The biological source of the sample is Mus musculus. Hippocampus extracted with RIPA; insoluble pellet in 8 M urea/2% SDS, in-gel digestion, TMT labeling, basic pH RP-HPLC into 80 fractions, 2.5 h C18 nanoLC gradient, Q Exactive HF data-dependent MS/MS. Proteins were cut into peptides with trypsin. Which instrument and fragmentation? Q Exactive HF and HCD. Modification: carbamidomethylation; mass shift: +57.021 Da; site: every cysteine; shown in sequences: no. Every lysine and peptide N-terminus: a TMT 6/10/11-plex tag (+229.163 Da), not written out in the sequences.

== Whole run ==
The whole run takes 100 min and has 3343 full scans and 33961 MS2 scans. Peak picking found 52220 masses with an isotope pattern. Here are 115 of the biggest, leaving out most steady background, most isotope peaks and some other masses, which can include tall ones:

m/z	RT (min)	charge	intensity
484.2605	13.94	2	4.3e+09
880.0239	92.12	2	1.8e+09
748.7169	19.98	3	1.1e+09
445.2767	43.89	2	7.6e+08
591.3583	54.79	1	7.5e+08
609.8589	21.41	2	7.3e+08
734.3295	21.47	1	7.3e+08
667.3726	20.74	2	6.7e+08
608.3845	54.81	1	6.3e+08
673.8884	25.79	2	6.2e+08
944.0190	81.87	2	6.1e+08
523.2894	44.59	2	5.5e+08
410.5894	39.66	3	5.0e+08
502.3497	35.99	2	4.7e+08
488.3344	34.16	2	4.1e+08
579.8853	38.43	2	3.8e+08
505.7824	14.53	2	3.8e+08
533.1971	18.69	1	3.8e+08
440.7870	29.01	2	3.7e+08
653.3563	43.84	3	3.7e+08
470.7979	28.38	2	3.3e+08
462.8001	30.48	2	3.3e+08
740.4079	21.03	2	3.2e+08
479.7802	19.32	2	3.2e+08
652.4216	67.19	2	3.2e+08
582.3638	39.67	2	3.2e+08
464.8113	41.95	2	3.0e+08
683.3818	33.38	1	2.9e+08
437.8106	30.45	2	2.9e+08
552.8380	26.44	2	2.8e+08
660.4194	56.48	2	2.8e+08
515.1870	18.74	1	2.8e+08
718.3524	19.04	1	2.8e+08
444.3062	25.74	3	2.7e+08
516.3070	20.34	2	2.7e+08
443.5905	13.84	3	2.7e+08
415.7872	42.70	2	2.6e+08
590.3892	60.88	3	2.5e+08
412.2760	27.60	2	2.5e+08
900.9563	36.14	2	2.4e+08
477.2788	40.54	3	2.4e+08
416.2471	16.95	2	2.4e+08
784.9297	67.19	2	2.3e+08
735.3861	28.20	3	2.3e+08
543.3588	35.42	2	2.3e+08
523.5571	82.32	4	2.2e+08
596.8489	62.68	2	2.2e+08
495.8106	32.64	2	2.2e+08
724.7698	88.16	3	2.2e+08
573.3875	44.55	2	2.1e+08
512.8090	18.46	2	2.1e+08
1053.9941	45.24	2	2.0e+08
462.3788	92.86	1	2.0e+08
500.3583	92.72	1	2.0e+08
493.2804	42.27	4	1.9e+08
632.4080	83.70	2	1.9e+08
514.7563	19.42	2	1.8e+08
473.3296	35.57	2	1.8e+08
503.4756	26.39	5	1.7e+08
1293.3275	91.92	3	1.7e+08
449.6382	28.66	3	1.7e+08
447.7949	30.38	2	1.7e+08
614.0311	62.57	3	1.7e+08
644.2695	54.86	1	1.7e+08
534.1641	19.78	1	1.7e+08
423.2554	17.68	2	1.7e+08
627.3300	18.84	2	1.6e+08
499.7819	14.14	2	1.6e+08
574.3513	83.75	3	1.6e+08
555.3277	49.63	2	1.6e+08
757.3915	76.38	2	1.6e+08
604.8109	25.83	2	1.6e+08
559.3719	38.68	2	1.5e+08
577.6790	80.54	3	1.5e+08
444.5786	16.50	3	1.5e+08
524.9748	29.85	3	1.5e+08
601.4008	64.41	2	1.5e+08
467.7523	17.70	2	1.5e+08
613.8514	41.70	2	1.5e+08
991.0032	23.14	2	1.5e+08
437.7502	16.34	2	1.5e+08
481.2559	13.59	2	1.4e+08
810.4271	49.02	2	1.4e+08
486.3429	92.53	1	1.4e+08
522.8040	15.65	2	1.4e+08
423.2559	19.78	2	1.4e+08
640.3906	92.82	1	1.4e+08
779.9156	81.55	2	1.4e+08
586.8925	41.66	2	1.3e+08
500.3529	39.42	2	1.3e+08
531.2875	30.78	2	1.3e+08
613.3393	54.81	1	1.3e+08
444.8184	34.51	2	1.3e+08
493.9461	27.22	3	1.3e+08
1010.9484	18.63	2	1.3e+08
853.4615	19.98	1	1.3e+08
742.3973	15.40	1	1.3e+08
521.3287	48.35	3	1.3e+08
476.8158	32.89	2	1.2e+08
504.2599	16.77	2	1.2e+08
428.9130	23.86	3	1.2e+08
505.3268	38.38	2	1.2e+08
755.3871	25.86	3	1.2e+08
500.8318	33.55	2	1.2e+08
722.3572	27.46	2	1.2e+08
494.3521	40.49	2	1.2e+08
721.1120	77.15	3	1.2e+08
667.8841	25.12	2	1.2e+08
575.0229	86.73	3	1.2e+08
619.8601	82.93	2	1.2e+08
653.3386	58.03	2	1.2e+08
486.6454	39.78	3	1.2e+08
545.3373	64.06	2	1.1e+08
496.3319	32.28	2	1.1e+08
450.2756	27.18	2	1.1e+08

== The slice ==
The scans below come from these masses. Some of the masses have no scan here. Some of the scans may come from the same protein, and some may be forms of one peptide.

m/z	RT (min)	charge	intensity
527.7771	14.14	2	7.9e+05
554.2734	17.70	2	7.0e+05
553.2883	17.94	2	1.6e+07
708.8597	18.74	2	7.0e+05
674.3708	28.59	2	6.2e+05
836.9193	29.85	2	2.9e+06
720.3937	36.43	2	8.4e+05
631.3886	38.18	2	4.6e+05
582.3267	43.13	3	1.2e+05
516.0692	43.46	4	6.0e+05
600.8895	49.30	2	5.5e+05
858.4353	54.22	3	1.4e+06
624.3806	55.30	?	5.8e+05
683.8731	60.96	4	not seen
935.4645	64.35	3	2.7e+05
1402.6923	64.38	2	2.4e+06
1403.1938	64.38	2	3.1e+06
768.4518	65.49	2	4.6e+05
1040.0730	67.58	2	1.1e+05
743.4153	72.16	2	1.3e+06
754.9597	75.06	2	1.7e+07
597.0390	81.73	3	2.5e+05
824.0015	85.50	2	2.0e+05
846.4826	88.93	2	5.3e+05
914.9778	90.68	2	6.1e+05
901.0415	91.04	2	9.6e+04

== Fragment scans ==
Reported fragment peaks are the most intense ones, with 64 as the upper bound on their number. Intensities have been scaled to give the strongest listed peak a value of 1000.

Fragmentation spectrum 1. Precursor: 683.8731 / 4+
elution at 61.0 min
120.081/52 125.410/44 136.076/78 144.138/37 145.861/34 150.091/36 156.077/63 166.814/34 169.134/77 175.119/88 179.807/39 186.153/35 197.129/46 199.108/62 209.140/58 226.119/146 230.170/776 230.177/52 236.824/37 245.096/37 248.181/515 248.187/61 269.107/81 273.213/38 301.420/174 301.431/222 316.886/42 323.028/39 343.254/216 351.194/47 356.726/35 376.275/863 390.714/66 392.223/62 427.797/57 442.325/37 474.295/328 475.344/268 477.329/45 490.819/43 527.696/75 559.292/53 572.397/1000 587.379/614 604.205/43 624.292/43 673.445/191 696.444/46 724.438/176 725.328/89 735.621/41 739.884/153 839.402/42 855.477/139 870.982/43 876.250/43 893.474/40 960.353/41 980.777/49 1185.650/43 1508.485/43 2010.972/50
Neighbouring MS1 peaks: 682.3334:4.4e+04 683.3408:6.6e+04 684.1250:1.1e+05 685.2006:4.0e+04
Peak labels:
| m/z | ion |
|---|---|
| 572.397 | y3 |
| 376.275 | y1 |
| 230.170 | tag ion |
| 587.379 | b3 |
| 474.295 | b2 |
| 475.344 | y2 |
| 343.254 | b1 |
| 673.445 | y4 |
| 724.438 | b4 |
| 855.477 | b5 |
| 269.107 | int(HM) |
| 169.134 | int(PV-CO) |
| 199.108 | int(TP) |
| 696.444 | a4 |
| 197.129 | int(PV) |
Possible identities:
- LMLHMHVDRDPQ(+0.98)EQVTPVK (possible, 40%)
- LMLHMHVDRDPQEQ(+0.98)VTPVK (unlikely, 35%)
- LMLHMHVDRDPQEQVTPVK isolated at M+1 (unlikely, 15%)
A deamidated peptide is hard to tell from a heavier isotope of the unmodified one.

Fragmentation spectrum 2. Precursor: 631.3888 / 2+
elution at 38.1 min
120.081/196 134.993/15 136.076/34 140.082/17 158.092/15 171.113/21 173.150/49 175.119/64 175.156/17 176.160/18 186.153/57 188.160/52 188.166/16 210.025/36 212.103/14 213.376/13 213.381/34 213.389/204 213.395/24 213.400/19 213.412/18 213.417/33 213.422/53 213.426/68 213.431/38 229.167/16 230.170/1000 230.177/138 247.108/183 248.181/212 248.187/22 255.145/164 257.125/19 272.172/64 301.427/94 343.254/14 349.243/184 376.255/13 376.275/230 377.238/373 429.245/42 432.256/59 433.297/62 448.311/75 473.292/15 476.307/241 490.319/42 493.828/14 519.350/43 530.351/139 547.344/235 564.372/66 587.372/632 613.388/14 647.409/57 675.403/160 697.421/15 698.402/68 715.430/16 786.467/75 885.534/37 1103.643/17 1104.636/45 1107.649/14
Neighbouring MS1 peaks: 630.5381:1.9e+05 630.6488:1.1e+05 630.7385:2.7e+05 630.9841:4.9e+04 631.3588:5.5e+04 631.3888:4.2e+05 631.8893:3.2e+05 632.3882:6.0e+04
Peak labels:
| m/z | ion |
|---|---|
| 230.170 | tag ion |
| 587.372 | y3 |
| 377.238 | b1 |
| 476.307 | b2 |
| 547.344 | b3 |
| 376.275 | y1 |
| 120.081 | immonium F |
| 349.243 | a1 |
| 675.403 | b4 |
| 786.467 | y5 |
| 448.311 | a2 |
| 698.402 | y4-NH3 |
| 647.409 | a4 |
| 519.350 | a3 |
| 490.319 | y2 |
| 885.534 | y6 |
| 171.113 | int(VA) |
| 715.430 | y4 |
| 697.421 | y4-H2O |
| 473.292 | y2-NH3 |
| 212.103 | int(PN) |
Possible identities:
- FVAQPNK (confident, 99%)

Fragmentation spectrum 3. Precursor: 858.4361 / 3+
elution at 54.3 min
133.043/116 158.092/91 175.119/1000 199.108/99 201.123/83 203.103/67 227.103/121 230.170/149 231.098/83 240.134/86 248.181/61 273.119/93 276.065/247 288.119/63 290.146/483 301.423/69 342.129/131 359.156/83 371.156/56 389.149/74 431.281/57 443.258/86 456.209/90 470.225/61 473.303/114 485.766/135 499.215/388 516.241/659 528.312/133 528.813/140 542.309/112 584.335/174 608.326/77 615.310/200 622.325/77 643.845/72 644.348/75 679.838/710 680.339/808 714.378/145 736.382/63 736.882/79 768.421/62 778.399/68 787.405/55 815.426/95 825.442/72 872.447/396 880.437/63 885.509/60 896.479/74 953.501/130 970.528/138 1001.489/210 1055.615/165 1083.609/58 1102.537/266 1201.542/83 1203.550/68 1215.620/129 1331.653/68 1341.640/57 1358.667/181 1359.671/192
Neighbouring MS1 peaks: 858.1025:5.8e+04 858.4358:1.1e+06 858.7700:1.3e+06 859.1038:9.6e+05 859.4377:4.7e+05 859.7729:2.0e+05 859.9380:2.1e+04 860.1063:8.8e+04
Peak labels:
| m/z | ion |
|---|---|
| 175.119 | y1 |
| 680.339 | b11 2+ 13C |
| 679.838 | b11 2+ |
| 516.241 | y4 |
| 290.146 | y2 |
| 872.447 | y8 |
| 499.215 | y4-NH3 |
| 1102.537 | y10 |
| 276.065 | int(CD) |
| 1001.489 | y9 |
| 615.310 | y5 |
| 1359.671 | b11 13C |
| 1358.667 | b11 |
| 584.335 | b3-NH3 |
| 1055.615 | a9 |
| 230.170 | tag ion |
| 714.378 | y6 |
| 970.528 | b8 |
| 485.766 | b8 2+ |
| 342.129 | int(PED) |
| 953.501 | b8-NH3 |
| 1215.620 | y11 |
| 227.103 | int(PE) |
| 133.043 | immonium C(cam) |
| 473.303 | b2 |
| 542.309 | b9 2+ |
| 199.108 | int(PE-CO) |
| 815.426 | y7 |
| 273.119 | y2-NH3 |
| 158.092 | y1-NH3 |
| 201.123 | int(TV) |
| 231.098 | int(TE) |
| 736.882 | b12 2+ 13C |
| 622.325 | b10 2+ |
| 389.149 | int(LCD) |
| 896.479 | b7-NH3 |
| 825.442 | b6-NH3 |
| 203.103 | int(TE-CO) |
| 736.382 | b12 2+ |
| 288.119 | int(TEG) |
| 768.421 | b5-NH3 |
| 1083.609 | b9 |
| 1341.640 | b11-NH3 |
Possible identities:
- SRQPSGAGLCDITEGTVVPEDR (confident, 99%)

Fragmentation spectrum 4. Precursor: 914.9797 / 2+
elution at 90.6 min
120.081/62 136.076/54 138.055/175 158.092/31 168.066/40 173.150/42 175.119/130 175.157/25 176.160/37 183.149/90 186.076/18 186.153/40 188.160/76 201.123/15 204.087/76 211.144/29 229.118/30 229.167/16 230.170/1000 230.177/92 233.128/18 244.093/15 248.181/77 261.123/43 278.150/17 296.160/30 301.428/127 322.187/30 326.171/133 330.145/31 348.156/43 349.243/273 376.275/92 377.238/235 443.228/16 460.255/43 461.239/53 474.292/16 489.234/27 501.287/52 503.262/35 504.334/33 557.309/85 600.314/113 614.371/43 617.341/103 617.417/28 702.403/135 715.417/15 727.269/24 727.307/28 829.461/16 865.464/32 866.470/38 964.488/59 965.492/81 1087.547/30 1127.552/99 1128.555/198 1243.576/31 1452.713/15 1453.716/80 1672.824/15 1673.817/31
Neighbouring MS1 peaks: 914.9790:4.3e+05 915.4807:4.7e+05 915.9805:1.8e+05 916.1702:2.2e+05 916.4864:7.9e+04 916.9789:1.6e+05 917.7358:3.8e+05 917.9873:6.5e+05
Peak labels:
| m/z | ion |
|---|---|
| 230.170 | tag ion |
| 349.243 | a1 |
| 377.238 | b1 |
| 702.403 | b4 |
| 326.171 | int(PID) |
| 175.119 | y1 |
| 600.314 | y5-NH3 |
| 617.341 | y5 |
| 1127.552 | y9 |
| 120.081 | immonium F |
| 964.488 | y8 |
| 136.076 | immonium Y |
| 348.156 | int(PYS) |
| 503.262 | y4-NH3 |
| 865.464 | b5 |
| 330.145 | int(PYS-H2O) |
| 158.092 | y1-NH3 |
| 322.187 | y2 |
| 296.160 | int(PPT) |
| 489.234 | int(PIDY) |
| 278.150 | int(PPT-H2O) |
| 474.292 | b2 |
| 443.228 | int(PPTF) |
| 1452.713 | y12 |
Possible identities:
- FPIDYPYSPPTFR (confident, 99%)

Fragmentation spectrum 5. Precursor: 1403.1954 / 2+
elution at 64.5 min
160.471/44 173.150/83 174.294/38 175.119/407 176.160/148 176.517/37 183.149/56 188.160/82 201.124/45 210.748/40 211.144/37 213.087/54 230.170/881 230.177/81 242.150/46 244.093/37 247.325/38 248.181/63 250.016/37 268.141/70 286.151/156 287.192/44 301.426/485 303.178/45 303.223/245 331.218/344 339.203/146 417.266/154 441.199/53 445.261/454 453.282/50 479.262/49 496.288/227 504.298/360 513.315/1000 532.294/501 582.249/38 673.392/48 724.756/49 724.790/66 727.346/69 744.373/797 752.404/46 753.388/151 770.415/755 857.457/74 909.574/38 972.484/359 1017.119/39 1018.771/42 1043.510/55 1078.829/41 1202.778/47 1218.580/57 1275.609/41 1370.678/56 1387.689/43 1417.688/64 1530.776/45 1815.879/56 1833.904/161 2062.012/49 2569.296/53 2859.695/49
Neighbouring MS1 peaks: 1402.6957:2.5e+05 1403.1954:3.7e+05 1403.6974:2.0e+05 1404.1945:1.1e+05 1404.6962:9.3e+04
Peak labels:
| m/z | ion |
|---|---|
| 513.315 | y4 |
| 230.170 | tag ion |
| 744.373 | b5 |
| 770.415 | y6 |
| 532.294 | b3 |
| 445.261 | b2 |
| 175.119 | y1 |
| 504.298 | a3 |
| 972.484 | b7 |
| 331.218 | b1 |
| 303.223 | a1 |
| 496.288 | y4-NH3 |
| 286.151 | y2-NH3 |
| 417.266 | a2 |
| 753.388 | y6-NH3 |
| 339.203 | int(PLQ) |
| 857.457 | b6 |
| 727.346 | b5-NH3 |
| 1417.688 | y13 |
| 1815.879 | y17-NH3 |
| 183.149 | int(PL-CO) |
| 1043.510 | y9 |
| 213.087 | int(PD) |
| 441.199 | int(PDLD) |
| 242.150 | int(LQ) |
| 752.404 | y6-H2O |
| 303.178 | y2 |
| 201.124 | int(SL) |
| 1530.776 | y14 |
| 1387.689 | b11 |
| 244.093 | int(DQ) |
| 211.144 | int(PL) |
Possible identities:
- TNSPDLDSQSLSLSSGTDQEPLQR isolated at M+1 (likely, 80%)
- TNSPDLDSQ(+0.98)SLSLSSGTDQEPLQR (unlikely, 15%)
A deamidated peptide is hard to tell from a heavier isotope of the unmodified one.

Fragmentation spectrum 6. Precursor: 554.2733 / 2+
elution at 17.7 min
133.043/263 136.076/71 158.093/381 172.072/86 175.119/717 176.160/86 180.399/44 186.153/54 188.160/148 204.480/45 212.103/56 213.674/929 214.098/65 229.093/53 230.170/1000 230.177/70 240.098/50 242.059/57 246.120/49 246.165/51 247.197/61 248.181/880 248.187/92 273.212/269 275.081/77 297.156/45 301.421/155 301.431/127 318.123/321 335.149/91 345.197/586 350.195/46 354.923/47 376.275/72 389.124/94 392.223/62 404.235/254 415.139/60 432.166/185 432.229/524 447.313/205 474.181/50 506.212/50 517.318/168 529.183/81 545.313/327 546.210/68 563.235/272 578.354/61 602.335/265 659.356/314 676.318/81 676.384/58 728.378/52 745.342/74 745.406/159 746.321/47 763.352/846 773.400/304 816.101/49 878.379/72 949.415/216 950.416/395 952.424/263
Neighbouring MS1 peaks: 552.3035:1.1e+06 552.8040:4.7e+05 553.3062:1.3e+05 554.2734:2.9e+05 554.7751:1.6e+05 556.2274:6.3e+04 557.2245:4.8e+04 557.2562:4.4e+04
Peak labels:
| m/z | ion |
|---|---|
| 230.170 | tag ion |
| 763.352 | y7 |
| 175.119 | y1 |
| 345.197 | b1 |
| 432.229 | b2 |
| 158.093 | y1-NH3 |
| 545.313 | b3 |
| 318.123 | y2-NH3 |
| 659.356 | b5 |
| 773.400 | b6 |
| 563.235 | y5 |
| 602.335 | b4 |
| 133.043 | immonium C(cam) |
| 404.235 | a2 |
| 432.166 | y3-NH3 |
| 517.318 | a3 |
| 745.406 | a6 |
| 389.124 | int(GGNC) |
| 335.149 | y2 |
| 172.072 | int(GN) |
| 676.318 | y6 |
| 275.081 | int(NC) |
| 745.342 | y7-H2O |
| 546.210 | y5-NH3 |
| 229.093 | int(GGN) |
| 506.212 | y4 |
| 746.321 | y7-NH3 |
Possible identities:
- DSLGGNCR (probable, 90%)
- DSIGGNCR (unlikely, 10%)
The sequence fits with Ile and with Leu.

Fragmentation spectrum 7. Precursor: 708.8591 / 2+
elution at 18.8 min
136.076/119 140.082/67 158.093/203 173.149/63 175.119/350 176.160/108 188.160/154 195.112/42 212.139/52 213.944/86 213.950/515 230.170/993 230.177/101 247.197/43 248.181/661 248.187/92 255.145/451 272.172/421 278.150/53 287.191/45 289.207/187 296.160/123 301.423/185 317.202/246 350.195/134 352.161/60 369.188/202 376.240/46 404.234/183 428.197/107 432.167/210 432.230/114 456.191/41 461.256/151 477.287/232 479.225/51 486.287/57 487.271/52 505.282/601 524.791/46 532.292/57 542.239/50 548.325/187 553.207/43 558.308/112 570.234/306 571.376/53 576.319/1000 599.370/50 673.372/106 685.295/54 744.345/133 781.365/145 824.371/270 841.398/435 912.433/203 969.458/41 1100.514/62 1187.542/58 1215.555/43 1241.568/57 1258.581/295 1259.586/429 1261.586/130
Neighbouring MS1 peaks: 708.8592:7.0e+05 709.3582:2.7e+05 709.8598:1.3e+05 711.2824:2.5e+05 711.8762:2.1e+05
Peak labels:
| m/z | ion |
|---|---|
| 576.319 | b4 |
| 230.170 | tag ion |
| 505.282 | b3 |
| 255.145 | y2-NH3 |
| 841.398 | y7 |
| 272.172 | y2 |
| 175.119 | y1 |
| 570.234 | int(PPTCN) |
| 824.371 | y7-NH3 |
| 317.202 | b1 |
| 477.287 | a3 |
| 158.093 | y1-NH3 |
| 912.433 | y8 |
| 369.188 | y3-NH3 |
| 548.325 | a4 |
| 289.207 | a1 |
| 404.234 | b2 |
| 744.345 | y6 |
| 296.160 | int(PPT) |
| 558.308 | b4-H2O |
| 673.372 | b5 |
| 1100.514 | y10 |
| 278.150 | int(PPT-H2O) |
| 487.271 | b3-H2O |
| 376.240 | a2 |
| 195.112 | int(PP) |
| 456.191 | int(PPTC) |
Possible identities:
- SSTAPPTCNPR (confident, 99%)

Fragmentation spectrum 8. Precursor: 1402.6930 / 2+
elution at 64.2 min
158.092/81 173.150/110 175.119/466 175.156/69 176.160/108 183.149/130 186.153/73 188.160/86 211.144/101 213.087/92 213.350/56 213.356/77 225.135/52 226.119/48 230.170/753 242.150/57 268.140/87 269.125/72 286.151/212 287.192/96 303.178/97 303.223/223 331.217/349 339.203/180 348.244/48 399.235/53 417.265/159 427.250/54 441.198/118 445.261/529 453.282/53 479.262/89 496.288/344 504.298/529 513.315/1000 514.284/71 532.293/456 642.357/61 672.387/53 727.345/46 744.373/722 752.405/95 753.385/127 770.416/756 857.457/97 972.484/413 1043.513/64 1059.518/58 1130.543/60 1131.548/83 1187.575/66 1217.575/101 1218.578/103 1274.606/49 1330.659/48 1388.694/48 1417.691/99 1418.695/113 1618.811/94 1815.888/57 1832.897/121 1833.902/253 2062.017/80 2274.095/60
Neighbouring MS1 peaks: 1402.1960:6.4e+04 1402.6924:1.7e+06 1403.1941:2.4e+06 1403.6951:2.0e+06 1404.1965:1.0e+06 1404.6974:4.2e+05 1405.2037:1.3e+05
Peak labels:
| m/z | ion |
|---|---|
| 513.315 | y4 |
| 770.416 | y6 |
| 230.170 | tag ion |
| 744.373 | b5 |
| 504.298 | a3 |
| 445.261 | b2 |
| 175.119 | y1 |
| 532.293 | b3 |
| 972.484 | b7 |
| 331.217 | b1 |
| 496.288 | y4-NH3 |
| 1833.902 | y17 13C |
| 303.223 | a1 |
| 286.151 | y2-NH3 |
| 339.203 | int(PLQ) |
| 417.265 | a2 |
| 183.149 | int(PL-CO) |
| 753.385 | y6-NH3 |
| 1832.897 | y17 |
| 441.198 | int(PDLD) |
| 1418.695 | y13 13C |
| 1218.578 | y11 13C |
| 211.144 | int(PL) |
| 1217.575 | y11 |
| 1417.691 | y13 |
| 857.457 | b6 |
| 303.178 | y2 |
| 752.405 | y6-H2O |
| 213.087 | int(PD) |
| 1131.548 | y10 13C |
| 158.092 | y1-NH3 |
| 514.284 | b3-H2O |
| 1187.575 | b9 |
| 1043.513 | y9 |
| 642.357 | y5 |
| 1130.543 | y10 |
| 1059.518 | b8 |
| 1815.888 | y17-NH3 |
| 242.150 | int(LQ) |
| 427.250 | b2-H2O |
| 399.235 | y3-NH3 |
| 1274.606 | b10 |
| 1330.659 | y12 |
| 727.345 | b5-NH3 |
Possible identities:
- TNSPDLDSQSLSLSSGTDQEPLQR (confident, 99%)

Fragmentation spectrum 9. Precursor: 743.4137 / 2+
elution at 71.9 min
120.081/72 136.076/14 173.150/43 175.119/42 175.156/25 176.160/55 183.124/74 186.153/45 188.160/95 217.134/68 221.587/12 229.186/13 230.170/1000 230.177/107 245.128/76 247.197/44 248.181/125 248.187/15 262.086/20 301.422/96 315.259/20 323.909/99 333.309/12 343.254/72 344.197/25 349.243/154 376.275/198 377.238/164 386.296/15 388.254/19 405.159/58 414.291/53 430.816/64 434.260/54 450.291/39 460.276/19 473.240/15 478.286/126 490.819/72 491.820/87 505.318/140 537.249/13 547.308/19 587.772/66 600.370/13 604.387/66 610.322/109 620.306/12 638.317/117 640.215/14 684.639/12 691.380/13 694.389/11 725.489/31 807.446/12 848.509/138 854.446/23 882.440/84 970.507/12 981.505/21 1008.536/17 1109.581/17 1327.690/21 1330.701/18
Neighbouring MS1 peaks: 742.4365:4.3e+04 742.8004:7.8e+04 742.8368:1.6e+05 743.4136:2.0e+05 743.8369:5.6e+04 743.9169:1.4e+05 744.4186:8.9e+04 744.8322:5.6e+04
Peak labels:
| m/z | ion |
|---|---|
| 230.170 | tag ion |
| 376.275 | y1 |
| 377.238 | b1 |
| 349.243 | a1 |
| 505.318 | y2 |
| 848.509 | y5 |
| 478.286 | b2 |
| 638.317 | b3 |
| 610.322 | a3 |
| 882.440 | b5 |
| 120.081 | immonium F |
| 604.387 | y3 |
| 405.159 | int(CPF) |
| 450.291 | a2 |
| 344.197 | int(PFV) |
| 854.446 | a5 |
| 981.505 | b6 |
| 460.276 | b2-H2O |
| 1008.536 | y6 |
| 1109.581 | y7 |
| 473.240 | int(PFVE) |
| 620.306 | b3-H2O |
Possible identities:
- FTCPFVEK (confident, 99%)

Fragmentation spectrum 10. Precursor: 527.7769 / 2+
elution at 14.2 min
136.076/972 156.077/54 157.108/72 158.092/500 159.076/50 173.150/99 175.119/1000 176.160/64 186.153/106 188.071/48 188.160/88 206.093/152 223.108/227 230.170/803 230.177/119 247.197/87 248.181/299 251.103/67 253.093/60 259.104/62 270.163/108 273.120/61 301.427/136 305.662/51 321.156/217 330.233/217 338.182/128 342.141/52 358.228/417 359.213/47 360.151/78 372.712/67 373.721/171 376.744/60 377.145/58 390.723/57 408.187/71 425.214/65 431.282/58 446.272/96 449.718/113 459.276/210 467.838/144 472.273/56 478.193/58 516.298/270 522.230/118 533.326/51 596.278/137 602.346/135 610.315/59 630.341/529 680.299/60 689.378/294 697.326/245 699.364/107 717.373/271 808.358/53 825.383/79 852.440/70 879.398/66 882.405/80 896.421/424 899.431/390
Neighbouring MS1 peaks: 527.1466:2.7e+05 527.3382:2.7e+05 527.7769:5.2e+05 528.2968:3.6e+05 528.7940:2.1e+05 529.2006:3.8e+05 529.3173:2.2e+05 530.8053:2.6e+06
Peak labels:
| m/z | ion |
|---|---|
| 175.119 | y1 |
| 136.076 | immonium Y |
| 230.170 | tag ion |
| 630.341 | b4 |
| 158.092 | y1-NH3 |
| 358.228 | b1 |
| 689.378 | a5 |
| 717.373 | b5 |
| 516.298 | b3 |
| 697.326 | y6 |
| 223.108 | int(SY-CO) |
| 321.156 | y2-NH3 |
| 330.233 | a1 |
| 459.276 | b2 |
| 596.278 | y5 |
| 602.346 | a4 |
| 338.182 | y2 |
| 522.230 | y4-NH3 |
| 699.364 | b5-H2O |
| 360.151 | int(TGNS) |
| 157.108 | y1-H2O |
| 408.187 | y3-NH3 |
| 251.103 | int(SY) |
| 425.214 | y3 |
| 259.104 | int(GNS) |
| 273.120 | int(TGN) |
| 680.299 | y6-NH3 |
| 431.282 | a2 |
| 159.076 | int(TG) |
Possible identities:
- QTGNSYR (confident, 99%)

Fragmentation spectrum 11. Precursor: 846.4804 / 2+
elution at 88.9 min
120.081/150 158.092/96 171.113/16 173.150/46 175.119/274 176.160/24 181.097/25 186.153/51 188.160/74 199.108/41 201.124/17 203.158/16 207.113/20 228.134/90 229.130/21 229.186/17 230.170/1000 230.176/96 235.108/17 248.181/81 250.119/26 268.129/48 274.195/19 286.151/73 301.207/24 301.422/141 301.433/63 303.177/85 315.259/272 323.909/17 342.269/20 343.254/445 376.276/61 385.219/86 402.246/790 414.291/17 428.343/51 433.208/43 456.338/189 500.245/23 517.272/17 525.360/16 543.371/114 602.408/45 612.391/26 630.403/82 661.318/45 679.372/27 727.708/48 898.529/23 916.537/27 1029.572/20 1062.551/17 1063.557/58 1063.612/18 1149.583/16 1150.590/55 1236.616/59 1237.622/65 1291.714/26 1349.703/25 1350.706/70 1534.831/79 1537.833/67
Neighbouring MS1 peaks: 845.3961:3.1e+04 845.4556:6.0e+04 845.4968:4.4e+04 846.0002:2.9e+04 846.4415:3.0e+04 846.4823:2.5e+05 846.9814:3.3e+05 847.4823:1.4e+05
Peak labels:
| m/z | ion |
|---|---|
| 230.170 | tag ion |
| 402.246 | y4 |
| 343.254 | b1 |
| 175.119 | y1 |
| 315.259 | a1 |
| 456.338 | b2 |
| 120.081 | immonium F |
| 543.371 | b3 |
| 158.092 | y1-NH3 |
| 228.134 | int(VGA) |
| 385.219 | y4-NH3 |
| 303.177 | y3 |
| 630.403 | b4 |
| 286.151 | y3-NH3 |
| 1237.622 | y12 13C |
| 1236.616 | y12 |
| 428.343 | a2 |
| 661.318 | int(PTSFID) |
| 602.408 | a4 |
| 433.208 | int(PTSF) |
| 199.108 | int(PT) |
| 612.391 | b4-H2O |
| 181.097 | int(PT-H2O) |
| 1349.703 | y13 |
| 500.245 | y5-NH3 |
| 229.130 | y2-NH3 |
| 207.113 | int(SF-CO) |
| 235.108 | int(SF) |
| 1062.551 | y10 |
| 517.272 | y5 |
| 201.124 | int(IS) |
| 1149.583 | y11 |
| 171.113 | int(PT-CO) |
| 525.360 | b3-H2O |
Possible identities:
- LISSPTSFIDVGAR (confident, 99%)

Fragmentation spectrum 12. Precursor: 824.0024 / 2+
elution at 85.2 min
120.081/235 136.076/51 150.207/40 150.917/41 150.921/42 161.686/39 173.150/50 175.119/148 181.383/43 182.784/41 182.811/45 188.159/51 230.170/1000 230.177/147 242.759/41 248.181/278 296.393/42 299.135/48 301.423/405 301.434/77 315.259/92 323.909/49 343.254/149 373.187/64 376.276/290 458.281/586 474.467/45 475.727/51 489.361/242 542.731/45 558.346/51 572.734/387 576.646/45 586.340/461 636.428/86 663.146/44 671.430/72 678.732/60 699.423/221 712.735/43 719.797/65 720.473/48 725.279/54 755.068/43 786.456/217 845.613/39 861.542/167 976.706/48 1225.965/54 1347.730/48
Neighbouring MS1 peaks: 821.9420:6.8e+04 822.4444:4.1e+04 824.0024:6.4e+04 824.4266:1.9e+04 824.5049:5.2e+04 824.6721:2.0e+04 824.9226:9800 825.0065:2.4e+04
Peak labels:
| m/z | ion |
|---|---|
| 230.170 | tag ion |
| 458.281 | b2 |
| 586.340 | b3 |
| 376.276 | y1 |
| 489.361 | y2 |
| 120.081 | immonium F |
| 699.423 | b4 |
| 786.456 | b5 |
| 861.542 | y5 |
| 343.254 | b1 |
| 315.259 | a1 |
| 636.428 | y3 |
| 671.430 | a4 |
| 373.187 | int(PQF) |
| 558.346 | a3 |
Possible identities:
- LDQISPQFIK (confident, 99%)

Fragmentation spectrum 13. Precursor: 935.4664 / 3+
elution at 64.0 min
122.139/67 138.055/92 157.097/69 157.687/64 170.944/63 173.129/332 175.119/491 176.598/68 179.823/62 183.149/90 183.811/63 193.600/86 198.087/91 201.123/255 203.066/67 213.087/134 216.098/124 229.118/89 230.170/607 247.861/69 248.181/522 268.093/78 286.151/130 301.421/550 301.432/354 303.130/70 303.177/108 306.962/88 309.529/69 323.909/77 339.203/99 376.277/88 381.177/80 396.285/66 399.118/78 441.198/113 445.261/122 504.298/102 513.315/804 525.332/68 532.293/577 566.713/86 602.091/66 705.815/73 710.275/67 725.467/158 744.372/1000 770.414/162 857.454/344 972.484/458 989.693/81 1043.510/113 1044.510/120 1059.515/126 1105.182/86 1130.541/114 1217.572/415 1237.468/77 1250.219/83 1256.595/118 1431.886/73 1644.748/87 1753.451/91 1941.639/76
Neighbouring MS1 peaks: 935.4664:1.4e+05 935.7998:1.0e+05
Same neutral mass as scan 8, at another charge and at about the same time. The peaks in common include that scan's b8, y1, y2, y4, y6, y9, y10 and y11.
Peak labels:
| m/z | ion |
|---|---|
| 744.372 | b5 |
| 513.315 | y4 |
| 230.170 | tag ion |
| 532.293 | b3 |
| 175.119 | y1 |
| 972.484 | b7 |
| 1217.572 | y11 |
| 857.454 | b6 |
| 173.129 | int(SL-CO) |
| 201.123 | int(SL) |
| 770.414 | y6 |
| 213.087 | int(PD) |
| 286.151 | y2-NH3 |
| 1059.515 | b8 |
| 216.098 | int(SQ) |
| 445.261 | b2 |
| 1044.510 | y9 13C |
| 1256.595 | b10-H2O |
| 1130.541 | y10 |
| 441.198 | int(PDLD) |
| 1043.510 | y9 |
| 303.177 | y2 |
| 504.298 | a3 |
| 339.203 | int(PLQ) |
| 198.087 | int(SQ-H2O) |
| 229.118 | int(DL) |
| 303.130 | int(SQS) |
| 203.066 | int(DS) |
Possible identities:
- TNSPDLDSQSLSLSSGTDQEPLQR (confident, 99%)

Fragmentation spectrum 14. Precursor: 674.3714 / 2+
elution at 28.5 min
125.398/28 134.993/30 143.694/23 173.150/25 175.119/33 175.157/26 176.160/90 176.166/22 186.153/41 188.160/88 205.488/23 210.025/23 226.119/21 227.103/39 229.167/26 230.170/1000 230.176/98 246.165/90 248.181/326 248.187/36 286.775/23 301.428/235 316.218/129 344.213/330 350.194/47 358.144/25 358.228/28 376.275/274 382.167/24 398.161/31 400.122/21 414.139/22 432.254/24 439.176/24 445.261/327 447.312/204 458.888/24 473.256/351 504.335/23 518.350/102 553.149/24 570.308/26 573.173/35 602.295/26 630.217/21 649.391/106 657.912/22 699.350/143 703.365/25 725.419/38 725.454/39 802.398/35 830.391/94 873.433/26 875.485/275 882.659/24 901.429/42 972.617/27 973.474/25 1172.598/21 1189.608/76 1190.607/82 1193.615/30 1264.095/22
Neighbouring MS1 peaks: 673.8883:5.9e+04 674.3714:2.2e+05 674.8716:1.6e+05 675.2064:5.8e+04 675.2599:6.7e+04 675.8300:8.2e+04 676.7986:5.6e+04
Peak labels:
| m/z | ion |
|---|---|
| 230.170 | tag ion |
| 473.256 | b2 |
| 344.213 | b1 |
| 445.261 | a2 |
| 875.485 | y6 |
| 376.275 | y1 |
| 447.312 | y2 |
| 699.350 | b4 |
| 316.218 | a1 |
| 649.391 | y4 |
| 518.350 | y3 |
| 830.391 | b5 |
| 901.429 | b6 |
| 227.103 | int(EP) |
| 802.398 | a5 |
| 570.308 | b3 |
| 873.433 | a6 |
| 358.144 | int(PEM) |
Possible identities:
- NEPEMAAK (confident, 99%)

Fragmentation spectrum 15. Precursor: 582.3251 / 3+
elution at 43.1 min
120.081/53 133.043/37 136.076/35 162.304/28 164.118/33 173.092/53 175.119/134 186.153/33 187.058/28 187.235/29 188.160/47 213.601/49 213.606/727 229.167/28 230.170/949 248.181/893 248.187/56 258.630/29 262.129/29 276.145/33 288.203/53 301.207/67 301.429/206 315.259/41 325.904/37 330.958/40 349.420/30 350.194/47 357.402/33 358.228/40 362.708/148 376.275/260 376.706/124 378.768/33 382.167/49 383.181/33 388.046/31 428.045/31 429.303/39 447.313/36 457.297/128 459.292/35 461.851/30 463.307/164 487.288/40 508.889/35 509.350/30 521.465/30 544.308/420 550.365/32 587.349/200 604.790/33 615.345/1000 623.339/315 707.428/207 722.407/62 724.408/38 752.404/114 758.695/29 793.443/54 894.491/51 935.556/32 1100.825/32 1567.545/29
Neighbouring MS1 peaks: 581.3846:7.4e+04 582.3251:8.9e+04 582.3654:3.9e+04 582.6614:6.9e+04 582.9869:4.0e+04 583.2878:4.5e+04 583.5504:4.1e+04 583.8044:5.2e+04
Peak labels:
| m/z | ion |
|---|---|
| 615.345 | b4 |
| 230.170 | tag ion |
| 544.308 | b3 |
| 623.339 | y3 |
| 376.275 | y1 |
| 587.349 | a4 |
| 463.307 | y2 |
| 376.706 | b5 2+ |
| 752.404 | b5 |
| 301.207 | b1 |
| 722.407 | y4 |
| 793.443 | y5 |
| 894.491 | y6 |
| 487.288 | b2 |
| 724.408 | a5 |
| 133.043 | immonium C(cam) |
| 459.292 | a2 |
Possible identities:
- AWGAHVTAVCSK (confident, 99%)

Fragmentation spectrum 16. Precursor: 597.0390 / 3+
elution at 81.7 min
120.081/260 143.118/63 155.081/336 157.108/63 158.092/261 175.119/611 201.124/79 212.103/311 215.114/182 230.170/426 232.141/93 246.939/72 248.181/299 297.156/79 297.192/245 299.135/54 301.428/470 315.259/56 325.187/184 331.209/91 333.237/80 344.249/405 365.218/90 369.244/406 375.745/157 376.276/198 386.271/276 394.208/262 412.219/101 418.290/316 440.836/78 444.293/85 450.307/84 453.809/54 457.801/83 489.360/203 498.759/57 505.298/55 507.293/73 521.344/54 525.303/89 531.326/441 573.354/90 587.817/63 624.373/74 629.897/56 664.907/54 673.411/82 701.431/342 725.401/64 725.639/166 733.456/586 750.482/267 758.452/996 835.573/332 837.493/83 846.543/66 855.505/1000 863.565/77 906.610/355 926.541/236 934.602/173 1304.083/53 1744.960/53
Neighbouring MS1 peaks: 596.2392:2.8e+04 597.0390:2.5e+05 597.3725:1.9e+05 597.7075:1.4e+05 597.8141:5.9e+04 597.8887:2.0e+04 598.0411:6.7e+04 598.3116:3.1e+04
Peak labels:
| m/z | ion |
|---|---|
| 855.505 | y9 |
| 758.452 | y8 |
| 175.119 | y1 |
| 733.456 | b5-NH3 |
| 531.326 | y5 |
| 230.170 | tag ion |
| 906.610 | a7 |
| 701.431 | y7 |
| 155.081 | int(PG) |
| 835.573 | a6 |
| 212.103 | int(PGG) |
| 386.271 | b1 |
| 750.482 | b5 |
| 158.092 | y1-NH3 |
| 926.541 | y10 |
| 325.187 | int(PGGL) |
| 215.114 | y2-NH3 |
| 934.602 | b7 |
| 375.745 | b5 2+ |
| 412.219 | int(PGGLS) |
| 232.141 | y2 |
| 331.209 | y3 |
| 365.218 | int(PPLG) |
| 573.354 | b10 2+ |
| 525.303 | int(PGGLSL) |
| 444.293 | y4 |
| 837.493 | y9-H2O |
| 673.411 | b12 2+ |
| 201.124 | int(LS) |
| 863.565 | b6 |
| 846.543 | b6-NH3 |
| 157.108 | y1-H2O |
| 629.897 | b11 2+ |
Possible identities:
- RPPLGLAPGGLSLVGR (confident, 99%)

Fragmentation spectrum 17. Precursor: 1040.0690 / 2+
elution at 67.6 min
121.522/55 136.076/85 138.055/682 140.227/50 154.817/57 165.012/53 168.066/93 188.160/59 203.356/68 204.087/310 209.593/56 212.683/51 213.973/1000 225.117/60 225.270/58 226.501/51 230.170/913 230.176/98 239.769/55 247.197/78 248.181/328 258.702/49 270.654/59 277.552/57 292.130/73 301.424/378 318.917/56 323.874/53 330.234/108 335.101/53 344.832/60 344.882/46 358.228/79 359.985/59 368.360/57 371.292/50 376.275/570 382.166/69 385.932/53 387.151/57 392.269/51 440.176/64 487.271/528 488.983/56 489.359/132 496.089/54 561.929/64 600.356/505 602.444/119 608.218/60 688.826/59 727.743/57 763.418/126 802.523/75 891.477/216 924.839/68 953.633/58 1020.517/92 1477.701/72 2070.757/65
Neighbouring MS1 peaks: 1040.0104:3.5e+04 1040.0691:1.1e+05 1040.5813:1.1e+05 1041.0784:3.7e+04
Peak labels:
| m/z | ion |
|---|---|
| 230.170 | tag ion |
| 376.275 | y1 |
| 487.271 | b2 |
| 600.356 | b3 |
| 891.477 | b5 |
| 489.359 | y2 |
| 763.418 | b4 |
| 602.444 | y3 |
| 330.234 | a1 |
| 1020.517 | b6 |
| 136.076 | immonium Y |
| 358.228 | b1 |
| 802.523 | y5 |
| 1477.701 | b10 |
| 387.151 | int(QEE) |
Possible identities:
- QELYQEEQAEIIK (confident, 99%)

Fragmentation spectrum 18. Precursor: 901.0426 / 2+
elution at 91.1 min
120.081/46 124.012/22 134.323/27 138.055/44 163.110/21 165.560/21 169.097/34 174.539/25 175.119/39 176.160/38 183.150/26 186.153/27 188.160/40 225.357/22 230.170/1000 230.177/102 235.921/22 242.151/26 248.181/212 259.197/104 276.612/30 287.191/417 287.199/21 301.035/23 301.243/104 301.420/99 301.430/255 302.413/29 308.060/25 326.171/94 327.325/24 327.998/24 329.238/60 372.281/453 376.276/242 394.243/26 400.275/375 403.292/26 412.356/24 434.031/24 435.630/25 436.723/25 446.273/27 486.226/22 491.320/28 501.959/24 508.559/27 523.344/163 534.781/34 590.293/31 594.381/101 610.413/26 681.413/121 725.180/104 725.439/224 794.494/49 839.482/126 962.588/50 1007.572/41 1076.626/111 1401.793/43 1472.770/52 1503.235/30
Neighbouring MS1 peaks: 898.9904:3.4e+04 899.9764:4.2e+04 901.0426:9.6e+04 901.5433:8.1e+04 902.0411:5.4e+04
Peak labels:
| m/z | ion |
|---|---|
| 230.170 | tag ion |
| 372.281 | a2 |
| 287.191 | b1 |
| 400.275 | b2 |
| 376.276 | y1 |
| 725.439 | b5 |
| 523.344 | y2 |
| 839.482 | b7 |
| 681.413 | y4 |
| 1076.626 | y9 |
| 259.197 | a1 |
| 594.381 | y3 |
| 326.171 | int(PLD) |
| 962.588 | y7 |
| 794.494 | y5 |
| 120.081 | immonium F |
| 1401.793 | y12 |
| 1007.572 | b9 |
| 169.097 | int(PA) |
| 610.413 | b4 |
Possible identities:
- GLPLDGGPALSAFK (probable, 90%)

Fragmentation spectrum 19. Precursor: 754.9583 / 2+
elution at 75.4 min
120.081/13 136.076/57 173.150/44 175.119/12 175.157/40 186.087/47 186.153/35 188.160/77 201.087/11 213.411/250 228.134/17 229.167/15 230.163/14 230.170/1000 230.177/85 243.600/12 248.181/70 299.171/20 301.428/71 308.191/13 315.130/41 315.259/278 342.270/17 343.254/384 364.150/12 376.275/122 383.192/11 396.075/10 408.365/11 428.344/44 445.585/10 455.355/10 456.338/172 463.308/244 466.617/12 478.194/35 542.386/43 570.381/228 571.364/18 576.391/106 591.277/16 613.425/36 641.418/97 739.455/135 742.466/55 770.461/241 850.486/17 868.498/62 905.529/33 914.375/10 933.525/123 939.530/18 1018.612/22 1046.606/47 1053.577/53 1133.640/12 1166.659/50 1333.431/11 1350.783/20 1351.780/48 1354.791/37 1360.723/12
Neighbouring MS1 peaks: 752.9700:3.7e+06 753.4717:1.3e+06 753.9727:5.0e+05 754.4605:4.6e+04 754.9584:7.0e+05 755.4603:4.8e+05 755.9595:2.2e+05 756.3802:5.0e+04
Peak labels:
| m/z | ion |
|---|---|
| 230.170 | tag ion |
| 343.254 | b1 |
| 315.259 | a1 |
| 463.308 | y2 |
| 770.461 | b5 |
| 570.381 | b3 |
| 456.338 | b2 |
| 739.455 | y4 |
| 933.525 | b6 |
| 376.275 | y1 |
| 576.391 | y3 |
| 641.418 | b4 |
| 868.498 | y5 |
| 136.076 | immonium Y |
| 742.466 | a5 |
| 1053.577 | y7 |
| 1166.659 | y8 |
| 1046.606 | b7 |
| 186.087 | int(NA) |
| 428.344 | a2 |
| 542.386 | a3 |
| 315.130 | int(NAE) |
| 613.425 | a4 |
| 478.194 | int(NAEY) |
| 905.529 | a6 |
| 1018.612 | a7 |
| 299.171 | int(LNA) |
| 939.530 | y6 |
| 228.134 | int(LN) |
| 850.486 | y5-H2O |
| 1133.640 | b8 |
| 364.150 | int(AEY) |
| 201.087 | int(AE) |
Possible identities:
- LLNAEYISK (confident, 99%)

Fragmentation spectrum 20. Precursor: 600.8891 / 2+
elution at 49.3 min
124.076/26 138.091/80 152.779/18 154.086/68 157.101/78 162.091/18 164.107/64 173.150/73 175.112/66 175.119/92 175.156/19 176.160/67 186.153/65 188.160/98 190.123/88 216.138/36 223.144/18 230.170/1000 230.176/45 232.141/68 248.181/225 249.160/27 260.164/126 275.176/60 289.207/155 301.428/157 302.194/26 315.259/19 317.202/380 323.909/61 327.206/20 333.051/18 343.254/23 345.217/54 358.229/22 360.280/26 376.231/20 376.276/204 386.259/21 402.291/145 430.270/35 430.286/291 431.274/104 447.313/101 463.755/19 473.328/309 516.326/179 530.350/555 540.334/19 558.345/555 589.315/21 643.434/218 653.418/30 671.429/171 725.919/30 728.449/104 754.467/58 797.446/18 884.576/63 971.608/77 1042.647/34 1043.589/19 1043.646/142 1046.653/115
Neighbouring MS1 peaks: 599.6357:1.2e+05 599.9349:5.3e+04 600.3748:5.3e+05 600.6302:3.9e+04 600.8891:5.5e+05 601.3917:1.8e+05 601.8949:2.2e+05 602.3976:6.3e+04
Peak labels:
| m/z | ion |
|---|---|
| 230.170 | tag ion |
| 530.350 | y3 |
| 558.345 | b3 |
| 317.202 | b1 |
| 473.328 | y2 |
| 430.286 | b2 |
| 643.434 | y4 |
| 376.276 | y1 |
| 671.429 | b4 |
| 289.207 | a1 |
| 402.291 | a2 |
| 728.449 | b5 |
| 884.576 | y6 |
| 754.467 | y5-NH3 |
| 653.418 | b4-H2O |
| 540.334 | b3-H2O |
Possible identities:
- SLQLGPK (confident, 99%)

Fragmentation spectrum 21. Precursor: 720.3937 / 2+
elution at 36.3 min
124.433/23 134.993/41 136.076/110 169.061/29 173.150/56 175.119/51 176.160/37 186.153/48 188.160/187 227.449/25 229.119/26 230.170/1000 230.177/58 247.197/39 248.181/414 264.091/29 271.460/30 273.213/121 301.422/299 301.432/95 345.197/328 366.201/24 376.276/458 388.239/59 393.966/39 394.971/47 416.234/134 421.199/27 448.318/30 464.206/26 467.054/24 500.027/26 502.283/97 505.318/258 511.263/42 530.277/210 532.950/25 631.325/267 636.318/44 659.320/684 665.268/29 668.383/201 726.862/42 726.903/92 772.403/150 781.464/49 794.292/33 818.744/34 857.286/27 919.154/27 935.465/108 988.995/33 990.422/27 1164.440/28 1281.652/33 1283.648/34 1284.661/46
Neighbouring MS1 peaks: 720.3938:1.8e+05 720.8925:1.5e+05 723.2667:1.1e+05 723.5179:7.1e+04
Peak labels:
| m/z | ion |
|---|---|
| 230.170 | tag ion |
| 659.320 | b4 |
| 376.276 | y1 |
| 345.197 | b1 |
| 631.325 | a4 |
| 505.318 | y2 |
| 530.277 | b3 |
| 668.383 | y3 |
| 772.403 | b5 |
| 416.234 | b2 |
| 136.076 | immonium Y |
| 935.465 | b6 |
| 502.283 | a3 |
| 388.239 | a2 |
| 781.464 | y4 |
Possible identities:
- DANEIYEK (confident, 99%)

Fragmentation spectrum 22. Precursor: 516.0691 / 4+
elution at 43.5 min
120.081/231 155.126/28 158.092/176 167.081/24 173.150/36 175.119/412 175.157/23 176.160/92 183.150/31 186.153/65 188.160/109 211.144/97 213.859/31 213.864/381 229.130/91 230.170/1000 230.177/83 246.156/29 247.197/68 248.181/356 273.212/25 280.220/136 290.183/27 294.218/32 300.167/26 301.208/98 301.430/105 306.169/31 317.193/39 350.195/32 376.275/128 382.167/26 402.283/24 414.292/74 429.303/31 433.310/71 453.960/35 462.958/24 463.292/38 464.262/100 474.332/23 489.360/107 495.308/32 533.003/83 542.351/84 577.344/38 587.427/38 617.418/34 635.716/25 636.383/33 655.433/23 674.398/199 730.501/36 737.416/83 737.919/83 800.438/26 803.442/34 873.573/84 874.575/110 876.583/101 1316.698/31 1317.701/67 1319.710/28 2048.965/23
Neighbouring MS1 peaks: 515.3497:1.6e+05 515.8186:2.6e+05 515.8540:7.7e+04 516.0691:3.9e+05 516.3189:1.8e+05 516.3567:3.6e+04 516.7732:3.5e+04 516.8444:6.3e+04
Peak labels:
| m/z | ion |
|---|---|
| 230.170 | tag ion |
| 175.119 | y1 |
| 120.081 | immonium F |
| 674.398 | y6 |
| 158.092 | y1-NH3 |
| 464.262 | y4 |
| 229.130 | y2-NH3 |
| 542.351 | int(PSK) |
| 533.003 | b8 3+ |
| 737.919 | y11 2+ 13C |
| 737.416 | y11 2+ |
| 317.193 | y3 |
| 463.292 | b6 3+ 13C |
| 587.427 | b1 |
| 577.344 | y5 |
| 803.442 | y7 |
| 294.218 | b1 2+ |
| 495.308 | b7 3+ |
| 246.156 | y2 |
| 300.167 | y3-NH3 |
| 800.438 | int(PSKEE) |
| 462.958 | b6 3+ |
Possible identities:
- KPSKEEPLFAAR isolated at M+1 (confident, 99%)

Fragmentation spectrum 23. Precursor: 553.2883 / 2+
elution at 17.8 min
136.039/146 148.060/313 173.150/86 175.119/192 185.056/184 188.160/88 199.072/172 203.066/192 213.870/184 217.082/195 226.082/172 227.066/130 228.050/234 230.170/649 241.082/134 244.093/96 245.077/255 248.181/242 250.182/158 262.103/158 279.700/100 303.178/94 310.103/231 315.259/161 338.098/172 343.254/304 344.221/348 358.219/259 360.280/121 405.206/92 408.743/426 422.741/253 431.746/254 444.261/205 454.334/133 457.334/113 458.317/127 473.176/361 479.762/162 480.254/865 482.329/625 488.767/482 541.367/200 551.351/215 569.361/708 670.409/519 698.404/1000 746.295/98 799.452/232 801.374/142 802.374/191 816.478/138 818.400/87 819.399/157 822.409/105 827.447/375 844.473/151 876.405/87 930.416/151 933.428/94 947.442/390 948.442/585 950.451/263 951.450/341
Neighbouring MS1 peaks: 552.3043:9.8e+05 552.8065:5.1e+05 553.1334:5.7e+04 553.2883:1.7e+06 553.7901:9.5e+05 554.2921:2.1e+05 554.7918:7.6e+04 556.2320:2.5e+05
Peak labels:
| m/z | ion |
|---|---|
| 698.404 | b4-NH3 |
| 569.361 | b3-NH3 |
| 230.170 | tag ion |
| 482.329 | b2-NH3 |
| 827.447 | b5-NH3 |
| 148.060 | y1 |
| 343.254 | b1 |
| 358.219 | b4 2+ |
| 245.077 | y2-NH3 |
| 422.741 | b5 2+ |
| 479.762 | b6 2+ |
| 315.259 | a1 |
| 262.103 | y2 |
| 844.473 | b5 |
| 816.478 | a5 |
| 746.295 | y6-NH3 |
| 244.093 | y2-H2O |
Possible identities:
- LRSEENE (confident, 98%)

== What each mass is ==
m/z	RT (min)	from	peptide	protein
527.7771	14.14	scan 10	QTGNSYR	Parp3
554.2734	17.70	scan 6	DSLGGNCR	Kif5b (or a close relative)
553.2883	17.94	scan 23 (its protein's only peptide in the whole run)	LRSEENE	Rpl32 (rests on one peptide)
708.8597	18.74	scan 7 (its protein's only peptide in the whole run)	SSTAPPTCNPR	Dgkz (rests on one peptide)
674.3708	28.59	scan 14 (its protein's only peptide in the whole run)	NEPEMAAK	Lrpap1 (rests on one peptide)
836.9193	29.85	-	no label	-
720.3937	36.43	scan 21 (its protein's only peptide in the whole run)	DANEIYEK	Clic6 (rests on one peptide)
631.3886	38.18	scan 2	FVAQPNK	Parp3
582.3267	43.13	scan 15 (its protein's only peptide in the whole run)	AWGAHVTAVCSK	Rtn4ip1 (rests on one peptide)
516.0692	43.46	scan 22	KPSKEEPLFAAR isolated at M+1	Itpr1
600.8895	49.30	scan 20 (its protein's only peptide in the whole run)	SLQLGPK	Synm (rests on one peptide)
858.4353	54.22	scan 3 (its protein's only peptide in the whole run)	SRQPSGAGLCDITEGTVVPEDR	Stxbp5 (rests on one peptide)
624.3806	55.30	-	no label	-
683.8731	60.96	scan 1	LMLHMHVDRDPQ(+0.98)EQVTPVK (uncertain)	Itpr1
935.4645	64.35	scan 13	TNSPDLDSQSLSLSSGTDQEPLQR	Ablim2
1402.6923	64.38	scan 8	TNSPDLDSQSLSLSSGTDQEPLQR	Ablim2
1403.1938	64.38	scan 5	TNSPDLDSQSLSLSSGTDQEPLQR isolated at M+1 (uncertain)	Ablim2
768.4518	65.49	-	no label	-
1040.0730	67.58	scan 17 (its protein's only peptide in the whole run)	QELYQEEQAEIIK	Mns1 (rests on one peptide)
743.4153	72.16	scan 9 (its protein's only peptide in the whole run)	FTCPFVEK	Pitpnm2 (rests on one peptide)
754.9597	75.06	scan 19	LLNAEYISK	Ablim2
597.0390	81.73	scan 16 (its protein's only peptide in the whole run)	RPPLGLAPGGLSLVGR	Wiz (rests on one peptide)
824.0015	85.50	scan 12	LDQISPQFIK	Rnf213
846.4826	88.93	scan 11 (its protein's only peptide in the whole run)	LISSPTSFIDVGAR	Sbf2 (rests on one peptide)
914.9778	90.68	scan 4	FPIDYPYSPPTFR	Ube2r2
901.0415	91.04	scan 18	GLPLDGGPALSAFK	Rnf213

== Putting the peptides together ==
- Scans 1 and 22: 2 peptides of Inositol 1,4,5-trisphosphate-gated calcium channel ITPR1 (Itpr1, P11881). These scans cover residues 784-802 and 2554-2565 of its 2749 residues.
- Scans 2 and 10: 2 peptides of Protein mono-ADP-ribosyltransferase PARP3 (Parp3, Q3ULW8). These scans cover residues 140-146 and 345-351 of its 533 residues.
- Scans 5, 8, 13 and 19: 2 peptides of Actin-binding LIM protein 2 (Ablim2, Q8BL65). These scans cover residues 186-194 and 475-498 of its 612 residues.
- Scans 12 and 18: 2 peptides of E3 ubiquitin-protein ligase RNF213 (Rnf213, E9Q555). These scans cover residues 203-216 and 1356-1365 of its 5148 residues.